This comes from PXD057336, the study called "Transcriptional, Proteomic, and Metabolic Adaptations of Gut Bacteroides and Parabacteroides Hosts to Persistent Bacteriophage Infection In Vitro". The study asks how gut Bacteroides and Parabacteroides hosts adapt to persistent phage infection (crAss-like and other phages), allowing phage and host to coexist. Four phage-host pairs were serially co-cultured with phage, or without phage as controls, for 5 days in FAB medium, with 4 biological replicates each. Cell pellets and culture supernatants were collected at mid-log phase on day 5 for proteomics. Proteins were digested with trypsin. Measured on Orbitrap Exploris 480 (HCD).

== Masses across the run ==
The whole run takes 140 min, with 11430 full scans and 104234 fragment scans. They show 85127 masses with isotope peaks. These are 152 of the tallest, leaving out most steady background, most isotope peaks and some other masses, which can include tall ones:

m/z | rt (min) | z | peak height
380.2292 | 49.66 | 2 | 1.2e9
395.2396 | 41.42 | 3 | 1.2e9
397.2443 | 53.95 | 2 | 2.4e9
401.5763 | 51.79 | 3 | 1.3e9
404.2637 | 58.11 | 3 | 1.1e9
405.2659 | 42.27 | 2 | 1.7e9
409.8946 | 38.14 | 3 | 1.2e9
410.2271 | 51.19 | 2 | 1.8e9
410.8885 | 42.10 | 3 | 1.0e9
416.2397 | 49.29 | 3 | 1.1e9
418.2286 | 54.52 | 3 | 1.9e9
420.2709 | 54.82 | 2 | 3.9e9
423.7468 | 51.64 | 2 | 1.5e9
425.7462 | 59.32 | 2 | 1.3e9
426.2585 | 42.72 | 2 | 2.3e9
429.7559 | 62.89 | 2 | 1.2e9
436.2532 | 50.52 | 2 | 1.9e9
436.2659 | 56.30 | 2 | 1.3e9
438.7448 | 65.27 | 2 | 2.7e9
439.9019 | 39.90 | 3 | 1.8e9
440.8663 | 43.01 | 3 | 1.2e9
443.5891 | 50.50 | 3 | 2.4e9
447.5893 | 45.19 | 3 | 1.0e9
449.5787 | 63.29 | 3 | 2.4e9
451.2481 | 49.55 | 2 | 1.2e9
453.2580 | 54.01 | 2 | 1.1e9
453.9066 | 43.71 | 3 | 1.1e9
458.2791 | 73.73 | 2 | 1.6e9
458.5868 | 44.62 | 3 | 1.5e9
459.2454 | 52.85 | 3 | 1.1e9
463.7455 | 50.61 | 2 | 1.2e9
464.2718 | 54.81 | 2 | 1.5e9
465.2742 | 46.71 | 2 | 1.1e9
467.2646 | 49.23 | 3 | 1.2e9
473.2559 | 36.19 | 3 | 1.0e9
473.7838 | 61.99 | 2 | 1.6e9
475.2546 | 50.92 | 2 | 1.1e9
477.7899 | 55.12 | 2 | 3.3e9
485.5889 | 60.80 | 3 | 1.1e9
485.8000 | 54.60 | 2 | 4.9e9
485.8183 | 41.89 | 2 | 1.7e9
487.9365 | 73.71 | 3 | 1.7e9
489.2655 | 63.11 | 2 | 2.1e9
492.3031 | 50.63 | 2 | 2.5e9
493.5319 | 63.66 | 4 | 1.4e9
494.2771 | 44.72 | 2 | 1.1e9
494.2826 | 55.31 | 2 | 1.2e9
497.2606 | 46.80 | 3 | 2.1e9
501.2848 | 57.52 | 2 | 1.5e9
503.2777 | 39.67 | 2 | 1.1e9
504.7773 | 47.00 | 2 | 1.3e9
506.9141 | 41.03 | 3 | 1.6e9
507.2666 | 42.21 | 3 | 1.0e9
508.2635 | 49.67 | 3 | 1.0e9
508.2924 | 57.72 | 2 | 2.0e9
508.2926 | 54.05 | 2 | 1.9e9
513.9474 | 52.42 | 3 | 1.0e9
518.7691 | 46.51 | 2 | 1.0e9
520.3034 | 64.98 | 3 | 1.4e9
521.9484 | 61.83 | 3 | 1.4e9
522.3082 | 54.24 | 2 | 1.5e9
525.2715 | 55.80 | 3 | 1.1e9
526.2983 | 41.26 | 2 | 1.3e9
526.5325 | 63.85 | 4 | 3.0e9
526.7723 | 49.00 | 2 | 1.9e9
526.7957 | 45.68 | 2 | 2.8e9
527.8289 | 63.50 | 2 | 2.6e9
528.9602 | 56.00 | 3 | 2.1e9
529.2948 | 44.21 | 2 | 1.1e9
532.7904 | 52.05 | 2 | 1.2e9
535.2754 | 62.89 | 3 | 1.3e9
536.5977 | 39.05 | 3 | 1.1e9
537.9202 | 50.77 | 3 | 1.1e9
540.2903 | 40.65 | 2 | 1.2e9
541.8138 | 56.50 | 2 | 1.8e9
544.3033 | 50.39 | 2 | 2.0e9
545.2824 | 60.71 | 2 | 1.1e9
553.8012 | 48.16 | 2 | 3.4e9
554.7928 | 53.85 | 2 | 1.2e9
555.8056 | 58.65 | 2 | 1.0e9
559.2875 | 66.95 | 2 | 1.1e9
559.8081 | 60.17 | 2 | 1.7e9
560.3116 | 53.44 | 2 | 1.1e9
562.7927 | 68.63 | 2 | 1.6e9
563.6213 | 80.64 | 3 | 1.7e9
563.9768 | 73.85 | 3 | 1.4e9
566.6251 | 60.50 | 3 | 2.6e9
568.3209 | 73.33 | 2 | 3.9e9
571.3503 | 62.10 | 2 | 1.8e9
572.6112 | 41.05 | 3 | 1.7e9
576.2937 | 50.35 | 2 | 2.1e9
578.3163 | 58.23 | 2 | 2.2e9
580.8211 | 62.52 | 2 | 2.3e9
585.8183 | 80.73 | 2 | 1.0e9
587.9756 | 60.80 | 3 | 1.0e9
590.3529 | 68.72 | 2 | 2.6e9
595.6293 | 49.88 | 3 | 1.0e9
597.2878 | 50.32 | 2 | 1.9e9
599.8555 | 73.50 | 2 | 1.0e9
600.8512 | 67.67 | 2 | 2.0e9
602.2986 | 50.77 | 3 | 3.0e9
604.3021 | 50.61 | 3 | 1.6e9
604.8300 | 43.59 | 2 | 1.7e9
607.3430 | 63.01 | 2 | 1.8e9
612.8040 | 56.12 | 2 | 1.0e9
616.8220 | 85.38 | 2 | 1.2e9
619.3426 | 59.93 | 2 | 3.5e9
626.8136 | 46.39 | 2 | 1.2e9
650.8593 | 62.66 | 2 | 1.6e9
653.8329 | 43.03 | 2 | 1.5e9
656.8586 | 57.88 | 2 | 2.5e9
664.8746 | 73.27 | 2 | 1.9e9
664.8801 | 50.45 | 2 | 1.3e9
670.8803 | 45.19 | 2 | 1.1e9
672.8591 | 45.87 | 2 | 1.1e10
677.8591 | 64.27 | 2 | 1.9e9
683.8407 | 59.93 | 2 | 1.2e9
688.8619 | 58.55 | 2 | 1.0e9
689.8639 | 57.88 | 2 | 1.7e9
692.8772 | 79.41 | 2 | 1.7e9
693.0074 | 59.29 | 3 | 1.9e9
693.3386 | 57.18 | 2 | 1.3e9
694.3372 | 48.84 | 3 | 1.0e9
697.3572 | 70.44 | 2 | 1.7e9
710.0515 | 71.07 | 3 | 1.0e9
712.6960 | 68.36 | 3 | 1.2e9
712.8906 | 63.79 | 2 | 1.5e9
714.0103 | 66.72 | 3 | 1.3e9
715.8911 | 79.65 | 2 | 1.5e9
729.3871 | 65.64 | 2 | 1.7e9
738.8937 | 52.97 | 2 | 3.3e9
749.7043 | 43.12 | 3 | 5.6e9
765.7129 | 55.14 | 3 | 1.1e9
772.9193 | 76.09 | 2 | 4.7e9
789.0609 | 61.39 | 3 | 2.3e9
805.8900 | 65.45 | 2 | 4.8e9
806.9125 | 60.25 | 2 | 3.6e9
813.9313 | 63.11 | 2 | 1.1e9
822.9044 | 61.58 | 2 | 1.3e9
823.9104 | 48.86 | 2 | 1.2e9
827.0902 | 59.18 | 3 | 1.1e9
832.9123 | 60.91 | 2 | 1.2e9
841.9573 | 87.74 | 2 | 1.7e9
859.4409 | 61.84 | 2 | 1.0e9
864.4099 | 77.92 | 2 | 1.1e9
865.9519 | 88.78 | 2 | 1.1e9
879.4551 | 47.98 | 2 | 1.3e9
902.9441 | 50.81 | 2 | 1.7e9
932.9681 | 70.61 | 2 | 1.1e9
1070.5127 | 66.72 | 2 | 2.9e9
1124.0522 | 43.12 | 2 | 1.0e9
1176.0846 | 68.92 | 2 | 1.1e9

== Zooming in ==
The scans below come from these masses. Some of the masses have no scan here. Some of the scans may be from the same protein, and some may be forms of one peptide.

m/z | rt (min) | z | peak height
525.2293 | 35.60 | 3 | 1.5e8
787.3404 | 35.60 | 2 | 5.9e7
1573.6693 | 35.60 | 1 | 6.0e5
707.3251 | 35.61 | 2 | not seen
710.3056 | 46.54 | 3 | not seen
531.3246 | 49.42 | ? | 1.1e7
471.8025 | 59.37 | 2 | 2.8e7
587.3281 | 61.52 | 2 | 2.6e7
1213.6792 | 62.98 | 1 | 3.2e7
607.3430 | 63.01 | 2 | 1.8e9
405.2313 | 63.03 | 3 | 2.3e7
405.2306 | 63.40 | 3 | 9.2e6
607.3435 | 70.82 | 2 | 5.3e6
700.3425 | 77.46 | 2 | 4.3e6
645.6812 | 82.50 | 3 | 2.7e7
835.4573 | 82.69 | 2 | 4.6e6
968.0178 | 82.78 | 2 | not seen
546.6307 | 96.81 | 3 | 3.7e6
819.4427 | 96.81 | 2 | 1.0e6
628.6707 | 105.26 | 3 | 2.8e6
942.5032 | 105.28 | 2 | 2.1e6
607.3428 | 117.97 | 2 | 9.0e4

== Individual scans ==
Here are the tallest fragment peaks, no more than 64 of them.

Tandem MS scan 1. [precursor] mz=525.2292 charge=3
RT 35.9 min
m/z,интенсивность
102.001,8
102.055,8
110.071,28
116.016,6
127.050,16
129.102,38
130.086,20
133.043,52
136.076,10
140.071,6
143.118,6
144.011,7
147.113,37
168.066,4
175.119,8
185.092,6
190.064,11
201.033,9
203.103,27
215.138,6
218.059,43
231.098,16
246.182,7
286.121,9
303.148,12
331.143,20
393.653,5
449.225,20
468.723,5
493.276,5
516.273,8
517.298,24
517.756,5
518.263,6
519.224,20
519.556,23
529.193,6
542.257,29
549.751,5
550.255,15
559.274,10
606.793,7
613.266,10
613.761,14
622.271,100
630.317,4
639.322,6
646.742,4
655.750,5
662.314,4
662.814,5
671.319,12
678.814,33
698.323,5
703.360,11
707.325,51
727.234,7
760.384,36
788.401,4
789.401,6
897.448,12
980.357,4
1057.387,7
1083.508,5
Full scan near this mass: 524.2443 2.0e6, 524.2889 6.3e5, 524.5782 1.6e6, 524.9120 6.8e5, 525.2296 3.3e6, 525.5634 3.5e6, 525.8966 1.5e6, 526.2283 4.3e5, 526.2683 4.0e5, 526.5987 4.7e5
Peak identities:
immonium E	102.055
immonium H	110.071
y1-18	129.102
y1-17	130.086
a1	133.043
y1	147.113
int PS	185.092
a2	190.064
b2	218.059
y2	246.182
a3	303.148
b3	331.143
y9(2+)	449.225
y5	517.298
precursor-18(3+)	519.224
precursor-17(3+)	519.556
b10(2+)	529.193
y11(2+)	542.257
y12-18(2+)	613.266
y12-17(2+)	613.761
y12(2+)	622.271
b13-18(2+)	655.750
y13(2+)	678.814
y14-18(2+)	698.323
y7	703.360
y14(2+)	707.325
y8	760.384
y9	897.448
b10	1057.387
y11	1083.508
Putative IDs:
1. C[Carbamidomethyl]GIC[Carbamidomethyl]GEHGGEPSSVK (secure)

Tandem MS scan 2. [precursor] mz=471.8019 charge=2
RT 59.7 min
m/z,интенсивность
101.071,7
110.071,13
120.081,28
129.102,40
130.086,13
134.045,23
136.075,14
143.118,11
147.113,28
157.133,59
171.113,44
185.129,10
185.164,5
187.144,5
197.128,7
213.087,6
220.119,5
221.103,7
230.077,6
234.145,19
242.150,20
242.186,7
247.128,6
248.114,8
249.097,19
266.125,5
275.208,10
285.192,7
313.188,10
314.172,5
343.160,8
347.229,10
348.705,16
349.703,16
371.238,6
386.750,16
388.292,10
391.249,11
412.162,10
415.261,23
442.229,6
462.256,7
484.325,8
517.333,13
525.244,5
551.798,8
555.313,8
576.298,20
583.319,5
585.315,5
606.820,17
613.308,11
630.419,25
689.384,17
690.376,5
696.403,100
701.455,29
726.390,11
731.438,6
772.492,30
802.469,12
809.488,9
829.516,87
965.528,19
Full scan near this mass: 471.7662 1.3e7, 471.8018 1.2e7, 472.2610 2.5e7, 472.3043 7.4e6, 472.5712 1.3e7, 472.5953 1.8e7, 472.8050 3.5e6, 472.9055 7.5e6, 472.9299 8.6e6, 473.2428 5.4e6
Peak identities:
y1-18	129.102
y1-17	130.086
a2	143.118
y1	147.113
b2	171.113
b3	242.150
y2	275.208
a4	285.192
b4	313.188
int ALE	314.172
y7(2+)	386.750
y3	388.292
y8(2+)	415.261
y4	517.333
b6	555.313
y5	630.419
y6	701.455
y7	772.492
y8	829.516
Putative IDs:
1. LGAALELKK (secure)

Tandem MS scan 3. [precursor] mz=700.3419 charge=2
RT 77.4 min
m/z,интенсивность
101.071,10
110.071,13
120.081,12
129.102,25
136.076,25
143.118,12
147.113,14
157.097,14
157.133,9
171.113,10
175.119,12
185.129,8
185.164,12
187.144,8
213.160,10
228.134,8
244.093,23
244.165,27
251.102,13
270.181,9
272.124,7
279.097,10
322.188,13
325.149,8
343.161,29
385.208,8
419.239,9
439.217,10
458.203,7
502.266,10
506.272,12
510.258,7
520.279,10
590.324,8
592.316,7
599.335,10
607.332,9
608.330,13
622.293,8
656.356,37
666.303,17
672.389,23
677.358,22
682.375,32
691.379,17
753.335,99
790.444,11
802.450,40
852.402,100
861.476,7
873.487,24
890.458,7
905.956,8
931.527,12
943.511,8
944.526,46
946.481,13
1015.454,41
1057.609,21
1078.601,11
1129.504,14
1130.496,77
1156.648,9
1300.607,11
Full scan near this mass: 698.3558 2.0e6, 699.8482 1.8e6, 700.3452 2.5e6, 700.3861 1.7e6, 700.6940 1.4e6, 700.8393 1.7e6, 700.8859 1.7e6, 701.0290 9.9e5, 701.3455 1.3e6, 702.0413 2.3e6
Peak identities:
immonium F	120.081
a2	129.102
immonium Y	136.076
int GL-28	143.118
b2	157.097
int GL	171.113
y1	175.119
int N[Deamidated]Y-28	251.102
b3	270.181
int N[Deamidated]Y	279.097
y2	322.188
b4	385.208
y3	419.239
y4	506.272
y10(2+)	622.293
y5	666.303
y6	753.335
y7	852.402
y9	1130.496
y11	1300.607
Putative IDs:
1. VGLN[Deamidated]YVSC[Carbamidomethyl]SPFR (secure)

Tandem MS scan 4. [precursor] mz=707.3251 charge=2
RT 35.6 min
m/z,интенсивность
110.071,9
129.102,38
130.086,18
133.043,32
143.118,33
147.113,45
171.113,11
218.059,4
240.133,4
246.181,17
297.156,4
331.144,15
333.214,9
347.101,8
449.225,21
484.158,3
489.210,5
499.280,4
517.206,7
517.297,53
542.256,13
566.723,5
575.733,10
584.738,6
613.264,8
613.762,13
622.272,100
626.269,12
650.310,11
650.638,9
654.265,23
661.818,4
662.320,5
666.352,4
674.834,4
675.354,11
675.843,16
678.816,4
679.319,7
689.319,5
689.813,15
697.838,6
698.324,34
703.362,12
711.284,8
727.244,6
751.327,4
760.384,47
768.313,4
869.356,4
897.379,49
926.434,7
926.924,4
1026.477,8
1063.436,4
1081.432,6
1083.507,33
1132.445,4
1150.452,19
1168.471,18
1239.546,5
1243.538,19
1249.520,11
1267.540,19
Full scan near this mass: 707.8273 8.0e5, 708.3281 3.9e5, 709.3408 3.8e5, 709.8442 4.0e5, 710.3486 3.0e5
Relative to scan 1, this peptide measures about 160.03 Da lighter. Recurring here: that scan's y5, y7, y8, y9(2+), y11, y11(2+), y12(2+) and y13(2+). Moved by the same mass: scan 1's b3 to 171.113 (b2 here).
Peak identities:
immonium H	110.071
y1-18	129.102
y1-17	130.086
immonium C(cam)	133.043
a2	143.118
y1	147.113
b2	171.113
int C[Carbamidomethyl]G	218.059
y2	246.181
b3	331.144
y3	333.214
int C[Carbamidomethyl]GE	347.101
y9(2+)	449.225
int C[Carbamidomethyl]GEH	484.158
a5	489.210
y5-18	499.280
b5	517.206
y5	517.297
y11(2+)	542.256
b12-18(2+)	575.733
b12(2+)	584.738
y12-18(2+)	613.264
y12-17(2+)	613.762
y12(2+)	622.272
a6	626.269
b6	654.265
y13(2+)	678.816
y13(2+) M+1	679.319
precursor-18(2+)	698.324
y7	703.362
b7	711.284
y8	760.384
b8	768.313
y10	1026.477
b11-18	1063.436
b11	1081.432
y11	1083.507
b12-18	1150.452
b12	1168.471
a13	1239.546
y12	1243.538
b13-18	1249.520
b13	1267.540
Putative IDs:
1. GIC[Carbamidomethyl]GEHGGEPSSVK (secure)

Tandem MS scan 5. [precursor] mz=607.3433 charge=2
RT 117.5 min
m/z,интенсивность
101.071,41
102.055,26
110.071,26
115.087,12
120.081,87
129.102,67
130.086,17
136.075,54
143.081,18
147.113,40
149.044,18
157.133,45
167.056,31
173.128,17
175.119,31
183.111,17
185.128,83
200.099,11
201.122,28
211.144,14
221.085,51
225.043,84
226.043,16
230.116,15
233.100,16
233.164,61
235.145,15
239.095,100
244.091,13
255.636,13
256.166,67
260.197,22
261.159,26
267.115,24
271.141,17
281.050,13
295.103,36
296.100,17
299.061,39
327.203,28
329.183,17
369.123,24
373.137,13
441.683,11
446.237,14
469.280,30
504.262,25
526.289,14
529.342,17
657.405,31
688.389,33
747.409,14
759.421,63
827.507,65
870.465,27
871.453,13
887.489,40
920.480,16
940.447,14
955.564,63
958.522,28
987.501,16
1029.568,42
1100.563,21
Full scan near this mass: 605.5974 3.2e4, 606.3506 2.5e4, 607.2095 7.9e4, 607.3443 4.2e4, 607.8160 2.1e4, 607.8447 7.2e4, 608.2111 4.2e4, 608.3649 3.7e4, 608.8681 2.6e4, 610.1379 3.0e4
Peak identities:
immonium Q	101.071
immonium E	102.055
y1-18	129.102
y1-17	130.086
y1	147.113
a2	157.133
b2	185.128
b3	256.166
y2	260.197
int AAQ	271.141
b4	327.203
y4	504.262
b6	526.289
y6	688.389
y7	759.421
y8-17	870.465
y8	887.489
y9	958.522
y10	1029.568
Putative IDs:
1. LAAAQAAIEDLK (secure)

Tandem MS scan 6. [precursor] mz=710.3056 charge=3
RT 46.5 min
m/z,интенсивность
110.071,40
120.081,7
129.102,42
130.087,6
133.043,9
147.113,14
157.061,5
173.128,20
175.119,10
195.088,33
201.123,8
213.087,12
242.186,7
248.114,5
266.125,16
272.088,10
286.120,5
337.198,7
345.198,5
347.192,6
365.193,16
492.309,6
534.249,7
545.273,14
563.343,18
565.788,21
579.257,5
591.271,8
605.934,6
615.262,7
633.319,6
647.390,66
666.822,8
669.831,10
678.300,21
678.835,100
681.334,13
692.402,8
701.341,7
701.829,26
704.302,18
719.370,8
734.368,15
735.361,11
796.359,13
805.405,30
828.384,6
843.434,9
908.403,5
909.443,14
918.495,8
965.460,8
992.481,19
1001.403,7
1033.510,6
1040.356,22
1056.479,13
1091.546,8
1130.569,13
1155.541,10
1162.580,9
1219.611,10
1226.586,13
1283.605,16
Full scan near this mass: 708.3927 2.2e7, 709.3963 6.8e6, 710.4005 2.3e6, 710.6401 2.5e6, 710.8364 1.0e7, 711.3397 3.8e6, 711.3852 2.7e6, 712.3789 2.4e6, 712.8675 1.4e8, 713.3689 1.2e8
Peak identities:
immonium H	110.071
immonium F	120.081
y1-18	129.102
y1-17	130.087
immonium C(cam)	133.043
y1	147.113
a3	286.120
y9(2+)	545.273
y4	591.271
y16(3+)	605.934
y12(2+)	666.822
precursor-18(3+)	704.302
y5	719.370
y13(2+)	735.361
y15(2+)	828.384
y16(2+)	908.403
y8	992.481
b10	1040.356
Putative IDs:
1. C[Pyro-carbamidomethyl]GIC[Carbamidomethyl]GEHGGEPSSVKFC[Carbamidomethyl]HK (favoured)

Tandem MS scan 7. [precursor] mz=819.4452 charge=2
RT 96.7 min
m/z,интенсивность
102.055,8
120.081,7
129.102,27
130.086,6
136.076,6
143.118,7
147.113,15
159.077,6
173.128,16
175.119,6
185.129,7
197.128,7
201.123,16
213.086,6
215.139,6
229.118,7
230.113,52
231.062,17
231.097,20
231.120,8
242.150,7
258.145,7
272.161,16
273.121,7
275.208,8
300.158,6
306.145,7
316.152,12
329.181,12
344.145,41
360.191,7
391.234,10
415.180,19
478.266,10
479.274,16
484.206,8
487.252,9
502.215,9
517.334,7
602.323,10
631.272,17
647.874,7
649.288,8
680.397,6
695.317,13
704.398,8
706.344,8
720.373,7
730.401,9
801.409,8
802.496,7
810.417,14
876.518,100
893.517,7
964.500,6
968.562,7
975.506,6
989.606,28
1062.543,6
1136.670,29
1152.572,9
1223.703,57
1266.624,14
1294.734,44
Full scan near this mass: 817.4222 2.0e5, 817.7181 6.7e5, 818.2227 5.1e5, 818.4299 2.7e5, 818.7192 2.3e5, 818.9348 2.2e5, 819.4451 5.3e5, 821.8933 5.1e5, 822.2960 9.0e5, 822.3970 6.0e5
Peak identities:
immonium E	102.055
immonium F	120.081
y1-18	129.102
y1-17	130.086
immonium Y	136.076
y1	147.113
int AS	159.077
int IA	185.129
int PV	197.128
int DI-28	201.123
int DI	229.118
b2	231.062
int EK	258.145
int IAS	272.161
y2	275.208
int DIA	300.158
int ASF	306.145
a3	316.152
b3	344.145
int PVY	360.191
b4	415.180
b5-18	484.206
b5	502.215
y4	517.334
b6-18	631.272
y11(2+)	647.874
b6	649.288
y5	680.397
y7	876.518
y8	989.606
y9	1136.670
y10	1223.703
y11	1294.734
Putative IDs:
1. DDIASFLPVYLEKK (secure)

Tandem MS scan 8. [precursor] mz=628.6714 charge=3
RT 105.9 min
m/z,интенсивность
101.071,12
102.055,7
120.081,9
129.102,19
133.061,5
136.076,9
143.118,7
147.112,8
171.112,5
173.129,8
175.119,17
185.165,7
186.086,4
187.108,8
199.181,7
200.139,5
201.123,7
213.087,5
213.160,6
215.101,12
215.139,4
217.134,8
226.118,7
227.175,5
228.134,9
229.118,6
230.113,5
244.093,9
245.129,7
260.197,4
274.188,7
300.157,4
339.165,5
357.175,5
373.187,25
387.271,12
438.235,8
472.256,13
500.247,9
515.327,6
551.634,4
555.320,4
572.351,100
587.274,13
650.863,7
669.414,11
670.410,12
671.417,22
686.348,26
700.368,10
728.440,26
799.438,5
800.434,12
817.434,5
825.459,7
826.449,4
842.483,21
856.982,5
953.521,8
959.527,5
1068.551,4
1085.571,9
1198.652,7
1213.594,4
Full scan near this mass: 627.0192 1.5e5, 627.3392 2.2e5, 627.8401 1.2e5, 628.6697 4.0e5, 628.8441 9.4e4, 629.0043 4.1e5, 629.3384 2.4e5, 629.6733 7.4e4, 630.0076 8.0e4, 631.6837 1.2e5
Peak identities:
immonium Q	101.071
immonium F	120.081
y1	175.119
int VL-28	185.165
int GQ	186.086
a2	187.108
int QV-28	200.139
int LD-28	201.123
int DP	213.087
int VL	213.160
b2	215.101
int PF-28	217.134
int QV	228.134
int LD	229.118
int DQ	244.093
int PF	245.129
y2	274.188
int LDQ	357.175
int PFQ	373.187
y3	387.271
int PFQV	472.256
y4	515.327
y5-17	555.320
y5	572.351
b5	587.274
y6	671.417
b6	686.348
int PFQVLD	700.368
y7	728.440
b7	799.438
y8-17	825.459
y15-18(2+)	826.449
y8	842.483
y9-17	953.521
y10-17	1068.551
y10	1085.571
y11	1198.652
b11	1213.594
Putative IDs:
1. VDPFQVLDQNGVGQLVR (secure)

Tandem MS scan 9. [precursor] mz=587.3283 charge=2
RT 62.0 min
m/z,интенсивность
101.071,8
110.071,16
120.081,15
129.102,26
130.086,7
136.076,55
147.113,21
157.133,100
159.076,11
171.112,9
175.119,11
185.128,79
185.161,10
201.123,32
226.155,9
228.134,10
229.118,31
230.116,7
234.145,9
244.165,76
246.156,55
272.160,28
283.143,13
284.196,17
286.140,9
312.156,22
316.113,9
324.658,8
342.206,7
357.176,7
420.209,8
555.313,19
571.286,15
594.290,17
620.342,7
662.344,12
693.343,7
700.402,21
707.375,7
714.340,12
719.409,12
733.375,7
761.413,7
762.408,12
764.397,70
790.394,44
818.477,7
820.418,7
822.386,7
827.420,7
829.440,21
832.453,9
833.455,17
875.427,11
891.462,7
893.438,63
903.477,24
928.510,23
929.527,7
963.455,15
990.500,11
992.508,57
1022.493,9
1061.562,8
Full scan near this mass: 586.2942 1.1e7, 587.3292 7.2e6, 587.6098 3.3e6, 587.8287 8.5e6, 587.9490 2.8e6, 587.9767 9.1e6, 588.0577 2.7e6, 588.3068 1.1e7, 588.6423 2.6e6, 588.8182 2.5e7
Peak identities: no assignments
Putative IDs: not identified

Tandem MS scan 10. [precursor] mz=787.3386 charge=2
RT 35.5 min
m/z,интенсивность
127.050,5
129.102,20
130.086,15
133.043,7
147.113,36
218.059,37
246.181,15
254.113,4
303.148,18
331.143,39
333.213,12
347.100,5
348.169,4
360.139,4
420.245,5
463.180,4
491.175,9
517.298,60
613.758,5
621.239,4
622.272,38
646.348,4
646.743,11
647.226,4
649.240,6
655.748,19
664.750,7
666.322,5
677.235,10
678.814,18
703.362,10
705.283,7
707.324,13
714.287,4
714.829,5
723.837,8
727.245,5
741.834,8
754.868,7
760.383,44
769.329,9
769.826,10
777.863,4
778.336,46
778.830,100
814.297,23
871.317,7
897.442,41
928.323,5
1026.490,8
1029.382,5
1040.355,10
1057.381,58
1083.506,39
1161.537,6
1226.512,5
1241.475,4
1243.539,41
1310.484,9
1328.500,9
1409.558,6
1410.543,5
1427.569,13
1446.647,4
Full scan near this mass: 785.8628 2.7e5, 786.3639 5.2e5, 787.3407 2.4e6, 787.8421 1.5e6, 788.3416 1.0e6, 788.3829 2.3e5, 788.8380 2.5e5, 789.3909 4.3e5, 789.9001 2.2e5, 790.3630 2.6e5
The same neutral mass as scan 1, in a different charge state and at about the same time. Shared peaks include scan 1's y5, y7, y8, y9, y11, y12(2+), y13(2+) and y14(2+).
Peak identities:
y1-18	129.102
y1-17	130.086
a1	133.043
y1	147.113
b2	218.059
y2	246.181
a3	303.148
b3	331.143
y3	333.213
int C[Carbamidomethyl]GE	347.100
y4	420.245
a4	463.180
b4	491.175
y5	517.298
y12-17(2+)	613.758
b12(2+)	621.239
y12(2+)	622.272
a6	649.240
b13-18(2+)	655.748
b13(2+)	664.750
b6	677.235
y13(2+)	678.814
y7	703.362
b14-18(2+)	705.283
y14(2+)	707.324
b14(2+)	714.287
y8	760.383
precursor-18(2+)	778.336
precursor-17(2+)	778.830
b7	814.297
b8	871.317
y9	897.442
y10	1026.490
a10	1029.382
b10	1057.381
y11	1083.506
y12-17	1226.512
b12	1241.475
y12	1243.539
b13-18	1310.484
b13	1328.500
b14-18	1409.558
b14	1427.569
Putative IDs:
1. C[Carbamidomethyl]GIC[Carbamidomethyl]GEHGGEPSSVK (secure)

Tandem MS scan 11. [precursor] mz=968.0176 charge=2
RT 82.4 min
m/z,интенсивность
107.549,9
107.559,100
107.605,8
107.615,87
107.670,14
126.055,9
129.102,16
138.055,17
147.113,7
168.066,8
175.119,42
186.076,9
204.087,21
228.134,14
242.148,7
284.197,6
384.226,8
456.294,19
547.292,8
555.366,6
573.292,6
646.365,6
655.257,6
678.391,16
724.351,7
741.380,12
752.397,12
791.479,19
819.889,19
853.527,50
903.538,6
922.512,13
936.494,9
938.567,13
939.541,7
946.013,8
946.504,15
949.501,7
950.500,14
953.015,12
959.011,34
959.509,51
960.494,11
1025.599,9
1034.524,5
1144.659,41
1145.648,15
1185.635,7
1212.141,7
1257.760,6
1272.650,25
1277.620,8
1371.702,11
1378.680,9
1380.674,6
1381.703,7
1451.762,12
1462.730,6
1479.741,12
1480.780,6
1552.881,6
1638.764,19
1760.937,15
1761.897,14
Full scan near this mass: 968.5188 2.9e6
Peak identities:
a2	129.102
y1	175.119
b4	384.226
y4	456.294
b5	547.292
y5	555.366
b6	646.365
y8-17	938.567
precursor-18(2+)	959.011
precursor-17(2+)	959.509
y9-17	1025.599
y10-17	1185.635
y11-17	1272.650
y12-17	1371.702
b12	1380.674
a13	1451.762
b13-17	1462.730
b13	1479.741
b16	1760.937
y15-17	1761.897
Putative IDs:
1. VGLNYVSC[Carbamidomethyl]SPFRVPIAR (probable)

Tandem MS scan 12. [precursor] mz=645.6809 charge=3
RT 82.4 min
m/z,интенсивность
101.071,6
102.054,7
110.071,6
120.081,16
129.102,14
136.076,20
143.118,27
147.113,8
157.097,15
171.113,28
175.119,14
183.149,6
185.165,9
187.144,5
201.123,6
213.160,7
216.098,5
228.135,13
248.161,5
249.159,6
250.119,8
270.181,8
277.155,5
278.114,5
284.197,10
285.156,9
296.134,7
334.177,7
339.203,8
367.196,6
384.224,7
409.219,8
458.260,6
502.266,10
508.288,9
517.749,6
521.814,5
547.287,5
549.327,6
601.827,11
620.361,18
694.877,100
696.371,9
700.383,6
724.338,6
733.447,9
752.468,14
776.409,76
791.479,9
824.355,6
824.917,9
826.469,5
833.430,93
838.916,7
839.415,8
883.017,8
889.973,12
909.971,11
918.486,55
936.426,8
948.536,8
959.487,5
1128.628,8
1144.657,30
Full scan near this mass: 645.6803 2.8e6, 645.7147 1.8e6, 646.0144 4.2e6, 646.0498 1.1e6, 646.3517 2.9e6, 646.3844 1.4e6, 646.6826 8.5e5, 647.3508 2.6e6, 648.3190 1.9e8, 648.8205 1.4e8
Same neutral mass as scan 11, in a different charge state and at about the same time. The peaks in common include that scan's b4, b5 and y1.
Peak identities:
immonium F	120.081
a2	129.102
immonium Y	136.076
b2	157.097
y1	175.119
int LN	228.135
int NY-28	250.119
b3	270.181
int NY	278.114
int GLN	285.156
b4-17	367.196
b4	384.224
y9(2+)	521.814
b5	547.287
y10(2+)	601.827
y12(2+)	694.877
y13(2+)	776.409
y14-17(2+)	824.917
y14(2+)	833.430
y15(2+)	889.973
y16-17(2+)	909.971
y16(2+)	918.486
Putative IDs:
1. VGLNYVSC[Carbamidomethyl]SPFRVPIAR (secure)
Probably co-isolated: VALVTGHIPVSQIASTITK/3 at m/z 645.71, with y1 147.113, b2 171.113, y2 248.161, b3 284.197, y5 549.327, y6 620.361, y7 733.447, b8 791.479, y9 948.536, y11 1144.657

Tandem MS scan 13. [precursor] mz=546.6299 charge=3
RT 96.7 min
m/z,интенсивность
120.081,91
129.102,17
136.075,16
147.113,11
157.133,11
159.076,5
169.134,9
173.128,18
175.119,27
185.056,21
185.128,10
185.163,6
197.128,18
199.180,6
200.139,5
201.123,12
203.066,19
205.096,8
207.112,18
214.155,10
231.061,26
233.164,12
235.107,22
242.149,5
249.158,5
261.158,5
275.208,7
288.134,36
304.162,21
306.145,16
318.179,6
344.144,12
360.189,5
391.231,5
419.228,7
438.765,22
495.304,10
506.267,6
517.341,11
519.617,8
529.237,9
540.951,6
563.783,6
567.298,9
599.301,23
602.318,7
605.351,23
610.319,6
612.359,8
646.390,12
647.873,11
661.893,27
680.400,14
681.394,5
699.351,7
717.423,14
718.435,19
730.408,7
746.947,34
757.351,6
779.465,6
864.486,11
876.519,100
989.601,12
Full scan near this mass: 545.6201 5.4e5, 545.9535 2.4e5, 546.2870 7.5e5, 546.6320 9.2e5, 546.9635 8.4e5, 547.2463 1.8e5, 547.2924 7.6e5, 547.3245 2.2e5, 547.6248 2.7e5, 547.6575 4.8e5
Same neutral mass as scan 7, at another charge and at about the same time. The peaks in common include scan 7's b2, b3, y1, y2, y5, y7, y8 and y11(2+).
Peak identities:
immonium F	120.081
y1-18	129.102
immonium Y	136.075
y1	147.113
a2	203.066
b2	231.061
y2	275.208
int ASF-18	288.134
int ASF	306.145
b3	344.144
int PVY	360.189
int IASF	419.228
y7(2+)	438.765
y8(2+)	495.304
precursor-17(3+)	540.951
int PVYLE	602.318
y10(2+)	612.359
y11(2+)	647.873
y5	680.400
int PVYLEK	730.408
y6	779.465
y7	876.519
y8	989.601
Putative IDs:
1. DDIASFLPVYLEKK (secure)

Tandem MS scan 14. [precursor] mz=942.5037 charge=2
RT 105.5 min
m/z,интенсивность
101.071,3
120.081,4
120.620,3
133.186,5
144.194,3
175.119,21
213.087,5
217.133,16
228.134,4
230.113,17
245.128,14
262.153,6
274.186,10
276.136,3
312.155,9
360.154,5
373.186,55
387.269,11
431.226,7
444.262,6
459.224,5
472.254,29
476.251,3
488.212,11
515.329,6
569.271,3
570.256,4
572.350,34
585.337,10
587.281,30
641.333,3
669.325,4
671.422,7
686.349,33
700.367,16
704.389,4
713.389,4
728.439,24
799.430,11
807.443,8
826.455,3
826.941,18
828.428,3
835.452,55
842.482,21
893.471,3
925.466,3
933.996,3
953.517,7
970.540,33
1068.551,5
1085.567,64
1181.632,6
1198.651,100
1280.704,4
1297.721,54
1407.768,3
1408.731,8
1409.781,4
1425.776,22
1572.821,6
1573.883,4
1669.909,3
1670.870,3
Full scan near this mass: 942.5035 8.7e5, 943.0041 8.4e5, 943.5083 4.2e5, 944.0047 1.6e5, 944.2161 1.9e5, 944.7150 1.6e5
Same neutral mass as scan 8, at another charge and at about the same time. The peaks in common include that scan's y3, y4, y5, y6, y7, y8, y10 and y11.
Peak identities:
immonium Q	101.071
immonium F	120.081
y1	175.119
int DP	213.087
int PF-28	217.133
int QV	228.134
int PF	245.128
y2	274.186
int FQ	276.136
b3	312.155
int DPF	360.154
int PFQ	373.186
y3	387.269
a4	431.226
b4	459.224
int PFQV	472.254
int DPFQ	488.212
y4	515.329
b5-18	569.271
b5-17	570.256
y5	572.350
int PFQVL	585.337
b5	587.281
b6-17	669.325
y6	671.422
b6	686.349
int PFQVLD	700.367
y13-18(2+)	704.389
y13(2+)	713.389
y7	728.439
b7	799.430
y15-17(2+)	826.941
y15(2+)	835.452
y8	842.482
y9-17	953.517
y9	970.540
y10	1085.567
y11-17	1181.632
y11	1198.651
y12-17	1280.704
y12	1297.721
y13-18	1407.768
y13	1425.776
y15	1669.909
Putative IDs:
1. VDPFQVLDQNGVGQLVR (secure)

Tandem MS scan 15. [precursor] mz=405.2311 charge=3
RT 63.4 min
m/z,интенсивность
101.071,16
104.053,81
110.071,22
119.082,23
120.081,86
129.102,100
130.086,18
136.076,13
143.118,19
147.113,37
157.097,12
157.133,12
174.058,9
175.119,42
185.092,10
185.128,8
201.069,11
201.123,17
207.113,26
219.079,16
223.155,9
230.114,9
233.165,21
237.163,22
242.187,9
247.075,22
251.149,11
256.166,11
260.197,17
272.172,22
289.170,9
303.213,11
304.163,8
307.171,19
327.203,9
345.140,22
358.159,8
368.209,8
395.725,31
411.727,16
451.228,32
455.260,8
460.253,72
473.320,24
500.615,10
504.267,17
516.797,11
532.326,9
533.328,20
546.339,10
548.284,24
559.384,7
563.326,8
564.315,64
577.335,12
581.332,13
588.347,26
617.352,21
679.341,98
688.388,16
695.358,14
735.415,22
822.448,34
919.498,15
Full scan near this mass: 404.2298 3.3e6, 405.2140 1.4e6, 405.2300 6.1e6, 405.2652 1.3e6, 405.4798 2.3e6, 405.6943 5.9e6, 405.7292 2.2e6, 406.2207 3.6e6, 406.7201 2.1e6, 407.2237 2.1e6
Same neutral mass as scan 5, in a different charge state, but 54 min earlier. Shared peaks include scan 5's b2, b3, b4, y1, y2, y4 and y6.
Peak identities:
immonium Q	101.071
y1-18	129.102
y1-17	130.086
y1	147.113
a2	157.133
b2	185.128
y2-18	242.187
b3	256.166
y2	260.197
b4	327.203
b5	455.260
y4	504.267
y5	617.352
y6	688.388
Putative IDs:
1. LAAAQAAIEDLK (probable)

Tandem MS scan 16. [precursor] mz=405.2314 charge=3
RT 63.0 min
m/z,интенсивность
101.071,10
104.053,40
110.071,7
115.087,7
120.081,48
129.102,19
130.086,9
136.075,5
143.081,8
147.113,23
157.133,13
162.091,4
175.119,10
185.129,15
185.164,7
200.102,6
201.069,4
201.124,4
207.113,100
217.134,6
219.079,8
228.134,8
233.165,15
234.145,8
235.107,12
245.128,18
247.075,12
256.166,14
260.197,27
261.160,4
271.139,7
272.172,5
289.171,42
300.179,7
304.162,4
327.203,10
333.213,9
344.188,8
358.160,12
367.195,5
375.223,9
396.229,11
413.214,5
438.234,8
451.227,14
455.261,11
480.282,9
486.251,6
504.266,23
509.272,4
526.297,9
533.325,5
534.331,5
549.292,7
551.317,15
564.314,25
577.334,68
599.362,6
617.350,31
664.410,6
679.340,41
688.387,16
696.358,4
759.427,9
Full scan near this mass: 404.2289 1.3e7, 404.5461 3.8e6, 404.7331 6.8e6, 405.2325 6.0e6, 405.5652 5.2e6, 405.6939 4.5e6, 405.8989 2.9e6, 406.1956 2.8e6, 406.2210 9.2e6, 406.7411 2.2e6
Same neutral mass as scan 5, at another charge, but 55 min earlier. Shared peaks include scan 5's b3, b4, b6, y1, y2, y4, y6 and y7.
Peak identities:
immonium Q	101.071
y1-18	129.102
y1-17	130.086
y1	147.113
a2	157.133
b2	185.129
b3	256.166
y2	260.197
int AAQ	271.139
b4	327.203
int IED	358.160
y3	375.223
b5-17	438.234
b5	455.261
y4-18	486.251
y4	504.266
b6-17	509.272
b6	526.297
y5	617.350
y6	688.387
y7	759.427
Putative IDs:
1. LAAAQAAIEDLK (secure)

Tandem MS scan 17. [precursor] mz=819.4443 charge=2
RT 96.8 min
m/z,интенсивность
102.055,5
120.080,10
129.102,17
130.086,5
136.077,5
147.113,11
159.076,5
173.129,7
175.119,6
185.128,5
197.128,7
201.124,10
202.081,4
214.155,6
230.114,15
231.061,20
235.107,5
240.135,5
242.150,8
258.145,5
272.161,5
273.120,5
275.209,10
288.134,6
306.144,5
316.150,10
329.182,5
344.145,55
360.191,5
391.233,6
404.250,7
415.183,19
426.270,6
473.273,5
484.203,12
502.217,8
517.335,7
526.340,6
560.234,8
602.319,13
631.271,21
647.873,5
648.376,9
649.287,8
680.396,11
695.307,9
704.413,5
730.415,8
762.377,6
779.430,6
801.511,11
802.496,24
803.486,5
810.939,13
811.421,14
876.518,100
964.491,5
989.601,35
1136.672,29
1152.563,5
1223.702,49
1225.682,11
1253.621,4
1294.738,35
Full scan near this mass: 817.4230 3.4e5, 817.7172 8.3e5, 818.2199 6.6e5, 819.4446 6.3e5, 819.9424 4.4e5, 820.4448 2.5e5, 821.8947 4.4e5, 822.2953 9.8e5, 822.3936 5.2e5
Same precursor as scan 7 and at about the same time. Recurring here: that scan's y4, y5, y7, y8, y9, y10, y11 and y11(2+).
Peak identities:
immonium E	102.055
immonium F	120.080
y1-18	129.102
y1-17	130.086
immonium Y	136.077
y1	147.113
int AS	159.076
int IA	185.128
int PV	197.128
b2	231.061
int SF	235.107
int EK-18	240.135
int EK	258.145
int IAS	272.161
y2	275.209
int ASF-18	288.134
int ASF	306.144
a3	316.150
b3	344.145
int PVY	360.191
y3	404.250
b4	415.183
int LPVY	473.273
b5-18	484.203
b5	502.217
y4	517.335
int PVYLE	602.319
b6-18	631.271
y11(2+)	647.873
b6	649.287
y5	680.396
y12(2+)	704.413
int PVYLEK	730.415
y7	876.518
y8	989.601
y9	1136.672
y10	1223.702
y11	1294.738
Putative IDs:
1. DDIASFLPVYLEKK (secure)

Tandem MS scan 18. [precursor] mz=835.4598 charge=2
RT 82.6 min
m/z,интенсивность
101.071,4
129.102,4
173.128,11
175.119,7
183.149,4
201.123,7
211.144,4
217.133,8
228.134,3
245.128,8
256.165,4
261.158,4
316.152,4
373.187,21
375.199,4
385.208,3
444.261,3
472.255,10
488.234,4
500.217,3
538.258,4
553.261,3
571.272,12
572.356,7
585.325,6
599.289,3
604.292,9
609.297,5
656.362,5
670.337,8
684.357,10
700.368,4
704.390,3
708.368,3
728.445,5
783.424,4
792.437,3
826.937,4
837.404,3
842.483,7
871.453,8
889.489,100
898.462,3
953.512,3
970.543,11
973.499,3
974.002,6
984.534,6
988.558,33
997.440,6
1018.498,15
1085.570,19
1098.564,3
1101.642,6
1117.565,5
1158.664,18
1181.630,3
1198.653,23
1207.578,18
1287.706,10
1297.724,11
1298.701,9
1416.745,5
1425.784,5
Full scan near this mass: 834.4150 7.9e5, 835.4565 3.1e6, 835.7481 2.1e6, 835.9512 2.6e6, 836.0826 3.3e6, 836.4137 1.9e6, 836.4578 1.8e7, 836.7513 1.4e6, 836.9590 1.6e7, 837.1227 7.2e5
Against scan 8, this peptide measures about 214.09 Da lighter. Shared peaks include that scan's y1, y5, y7, y8, y10 and y11. Shifted by that mass: scan 8's b5 to 373.187 (b3 here), b6 to 472.255 (b4 here).
Peak identities:
immonium Q	101.071
y1	175.119
a2	217.133
b2	245.128
b3	373.187
a4	444.261
b4	472.255
y5	572.356
b6	700.368
y13-18(2+)	704.390
y7	728.445
precursor-17(2+)	826.937
y8	842.483
y9-17	953.512
y9	970.543
y10	1085.570
b10	1098.564
y11-17	1181.630
y11	1198.653
y12	1297.724
y13	1425.784
Putative IDs:
1. PFQVLDQNGVGQLVR (secure)

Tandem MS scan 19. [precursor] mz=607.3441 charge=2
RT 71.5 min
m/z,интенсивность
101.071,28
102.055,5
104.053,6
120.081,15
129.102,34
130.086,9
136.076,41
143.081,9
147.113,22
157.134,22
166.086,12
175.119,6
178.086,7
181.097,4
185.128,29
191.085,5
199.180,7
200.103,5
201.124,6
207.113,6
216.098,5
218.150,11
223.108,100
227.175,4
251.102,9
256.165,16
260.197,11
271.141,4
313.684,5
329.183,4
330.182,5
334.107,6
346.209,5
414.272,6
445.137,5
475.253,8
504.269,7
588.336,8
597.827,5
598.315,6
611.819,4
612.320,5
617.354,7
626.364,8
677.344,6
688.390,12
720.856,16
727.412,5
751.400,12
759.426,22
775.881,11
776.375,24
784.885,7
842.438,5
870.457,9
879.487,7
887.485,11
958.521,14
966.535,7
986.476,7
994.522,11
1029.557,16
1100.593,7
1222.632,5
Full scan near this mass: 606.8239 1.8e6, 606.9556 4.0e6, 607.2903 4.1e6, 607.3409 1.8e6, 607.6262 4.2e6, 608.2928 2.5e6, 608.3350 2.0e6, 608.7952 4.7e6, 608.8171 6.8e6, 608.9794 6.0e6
The same neutral mass as scan 16, at another charge, but 9 min later. Shared peaks include that scan's b2, b3, y1, y2, y4, y5, y6 and y7.
Peak identities:
immonium Q	101.071
immonium E	102.055
y1-18	129.102
y1-17	130.086
y1	147.113
a2	157.134
b2	185.128
b3	256.165
y2	260.197
int AAQ	271.141
y4	504.269
y5	617.354
y6	688.390
y7	759.426
y8-17	870.457
y8	887.485
y9	958.521
y10	1029.557
y11	1100.593
Putative IDs:
1. LAAAQAAIEDLK (secure)
Probably co-isolated: SYQSMDIDKYIEQAK/3 at m/z 606.96, with y2 218.150, b2 251.102, y3 346.209, y4 475.253, y5 588.336, y6 751.400, y8 994.522, y10 1222.632

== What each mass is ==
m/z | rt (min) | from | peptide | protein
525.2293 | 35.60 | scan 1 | C[Carbamidomethyl]GIC[Carbamidomethyl]GEHGGEPSSVK | Pyruvate, phosphate dikinase (A0A412PJ88)
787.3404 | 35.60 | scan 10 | C[Carbamidomethyl]GIC[Carbamidomethyl]GEHGGEPSSVK | Pyruvate, phosphate dikinase (A0A412PJ88)
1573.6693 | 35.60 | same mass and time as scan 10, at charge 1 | C[Carbamidomethyl]GIC[Carbamidomethyl]GEHGGEPSSVK | Pyruvate, phosphate dikinase (A0A412PJ88)
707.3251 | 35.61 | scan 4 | GIC[Carbamidomethyl]GEHGGEPSSVK | Pyruvate, phosphate dikinase (A0A412PJ88)
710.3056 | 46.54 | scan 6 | C[Pyro-carbamidomethyl]GIC[Carbamidomethyl]GEHGGEPSSVKFC[Carbamidomethyl]HK (uncertain) | Pyruvate, phosphate dikinase (A0A412PJ88), if the peptide is right
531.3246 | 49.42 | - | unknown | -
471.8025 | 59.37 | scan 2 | LGAALELKK | Pyruvate, phosphate dikinase (A0A412PJ88)
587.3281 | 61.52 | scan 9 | unknown | -
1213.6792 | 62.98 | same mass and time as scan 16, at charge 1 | LAAAQAAIEDLK | Pyruvate, phosphate dikinase (A0A412PJ88)
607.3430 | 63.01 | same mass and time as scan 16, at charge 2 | LAAAQAAIEDLK | Pyruvate, phosphate dikinase (A0A412PJ88)
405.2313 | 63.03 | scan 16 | LAAAQAAIEDLK | Pyruvate, phosphate dikinase (A0A412PJ88)
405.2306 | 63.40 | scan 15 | LAAAQAAIEDLK | Pyruvate, phosphate dikinase (A0A412PJ88)
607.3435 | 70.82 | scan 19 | LAAAQAAIEDLK | Pyruvate, phosphate dikinase (A0A412PJ88)
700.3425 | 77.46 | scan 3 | VGLN[Deamidated]YVSC[Carbamidomethyl]SPFR | Pyruvate, phosphate dikinase (A0A412PJ88)
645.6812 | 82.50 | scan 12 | VGLNYVSC[Carbamidomethyl]SPFRVPIAR | Pyruvate, phosphate dikinase (A0A412PJ88)
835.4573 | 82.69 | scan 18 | PFQVLDQNGVGQLVR | Pyruvate, phosphate dikinase (A0A412PJ88)
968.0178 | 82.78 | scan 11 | VGLNYVSC[Carbamidomethyl]SPFRVPIAR | Pyruvate, phosphate dikinase (A0A412PJ88)
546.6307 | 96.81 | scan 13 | DDIASFLPVYLEKK | Pyruvate, phosphate dikinase (A0A412PJ88)
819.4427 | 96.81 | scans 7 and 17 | DDIASFLPVYLEKK | Pyruvate, phosphate dikinase (A0A412PJ88)
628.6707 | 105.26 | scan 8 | VDPFQVLDQNGVGQLVR | Pyruvate, phosphate dikinase (A0A412PJ88)
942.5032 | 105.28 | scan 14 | VDPFQVLDQNGVGQLVR | Pyruvate, phosphate dikinase (A0A412PJ88)
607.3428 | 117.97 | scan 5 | LAAAQAAIEDLK | Pyruvate, phosphate dikinase (A0A412PJ88)

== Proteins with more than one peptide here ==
- Scans 1, 2, 3, 4, 5, 7, 8, 10, 11, 12, 13, 14, 15, 16, 17, 18 and 19: 9 peptides of Pyruvate, phosphate dikinase (DWX27_00465, A0A412PJ88, Bacteroides intestinalis). These scans cover residues 719-727, 813-826, 830-846, 861-875 and 880-908 of its 908 residues. Scan 6 may belong here too.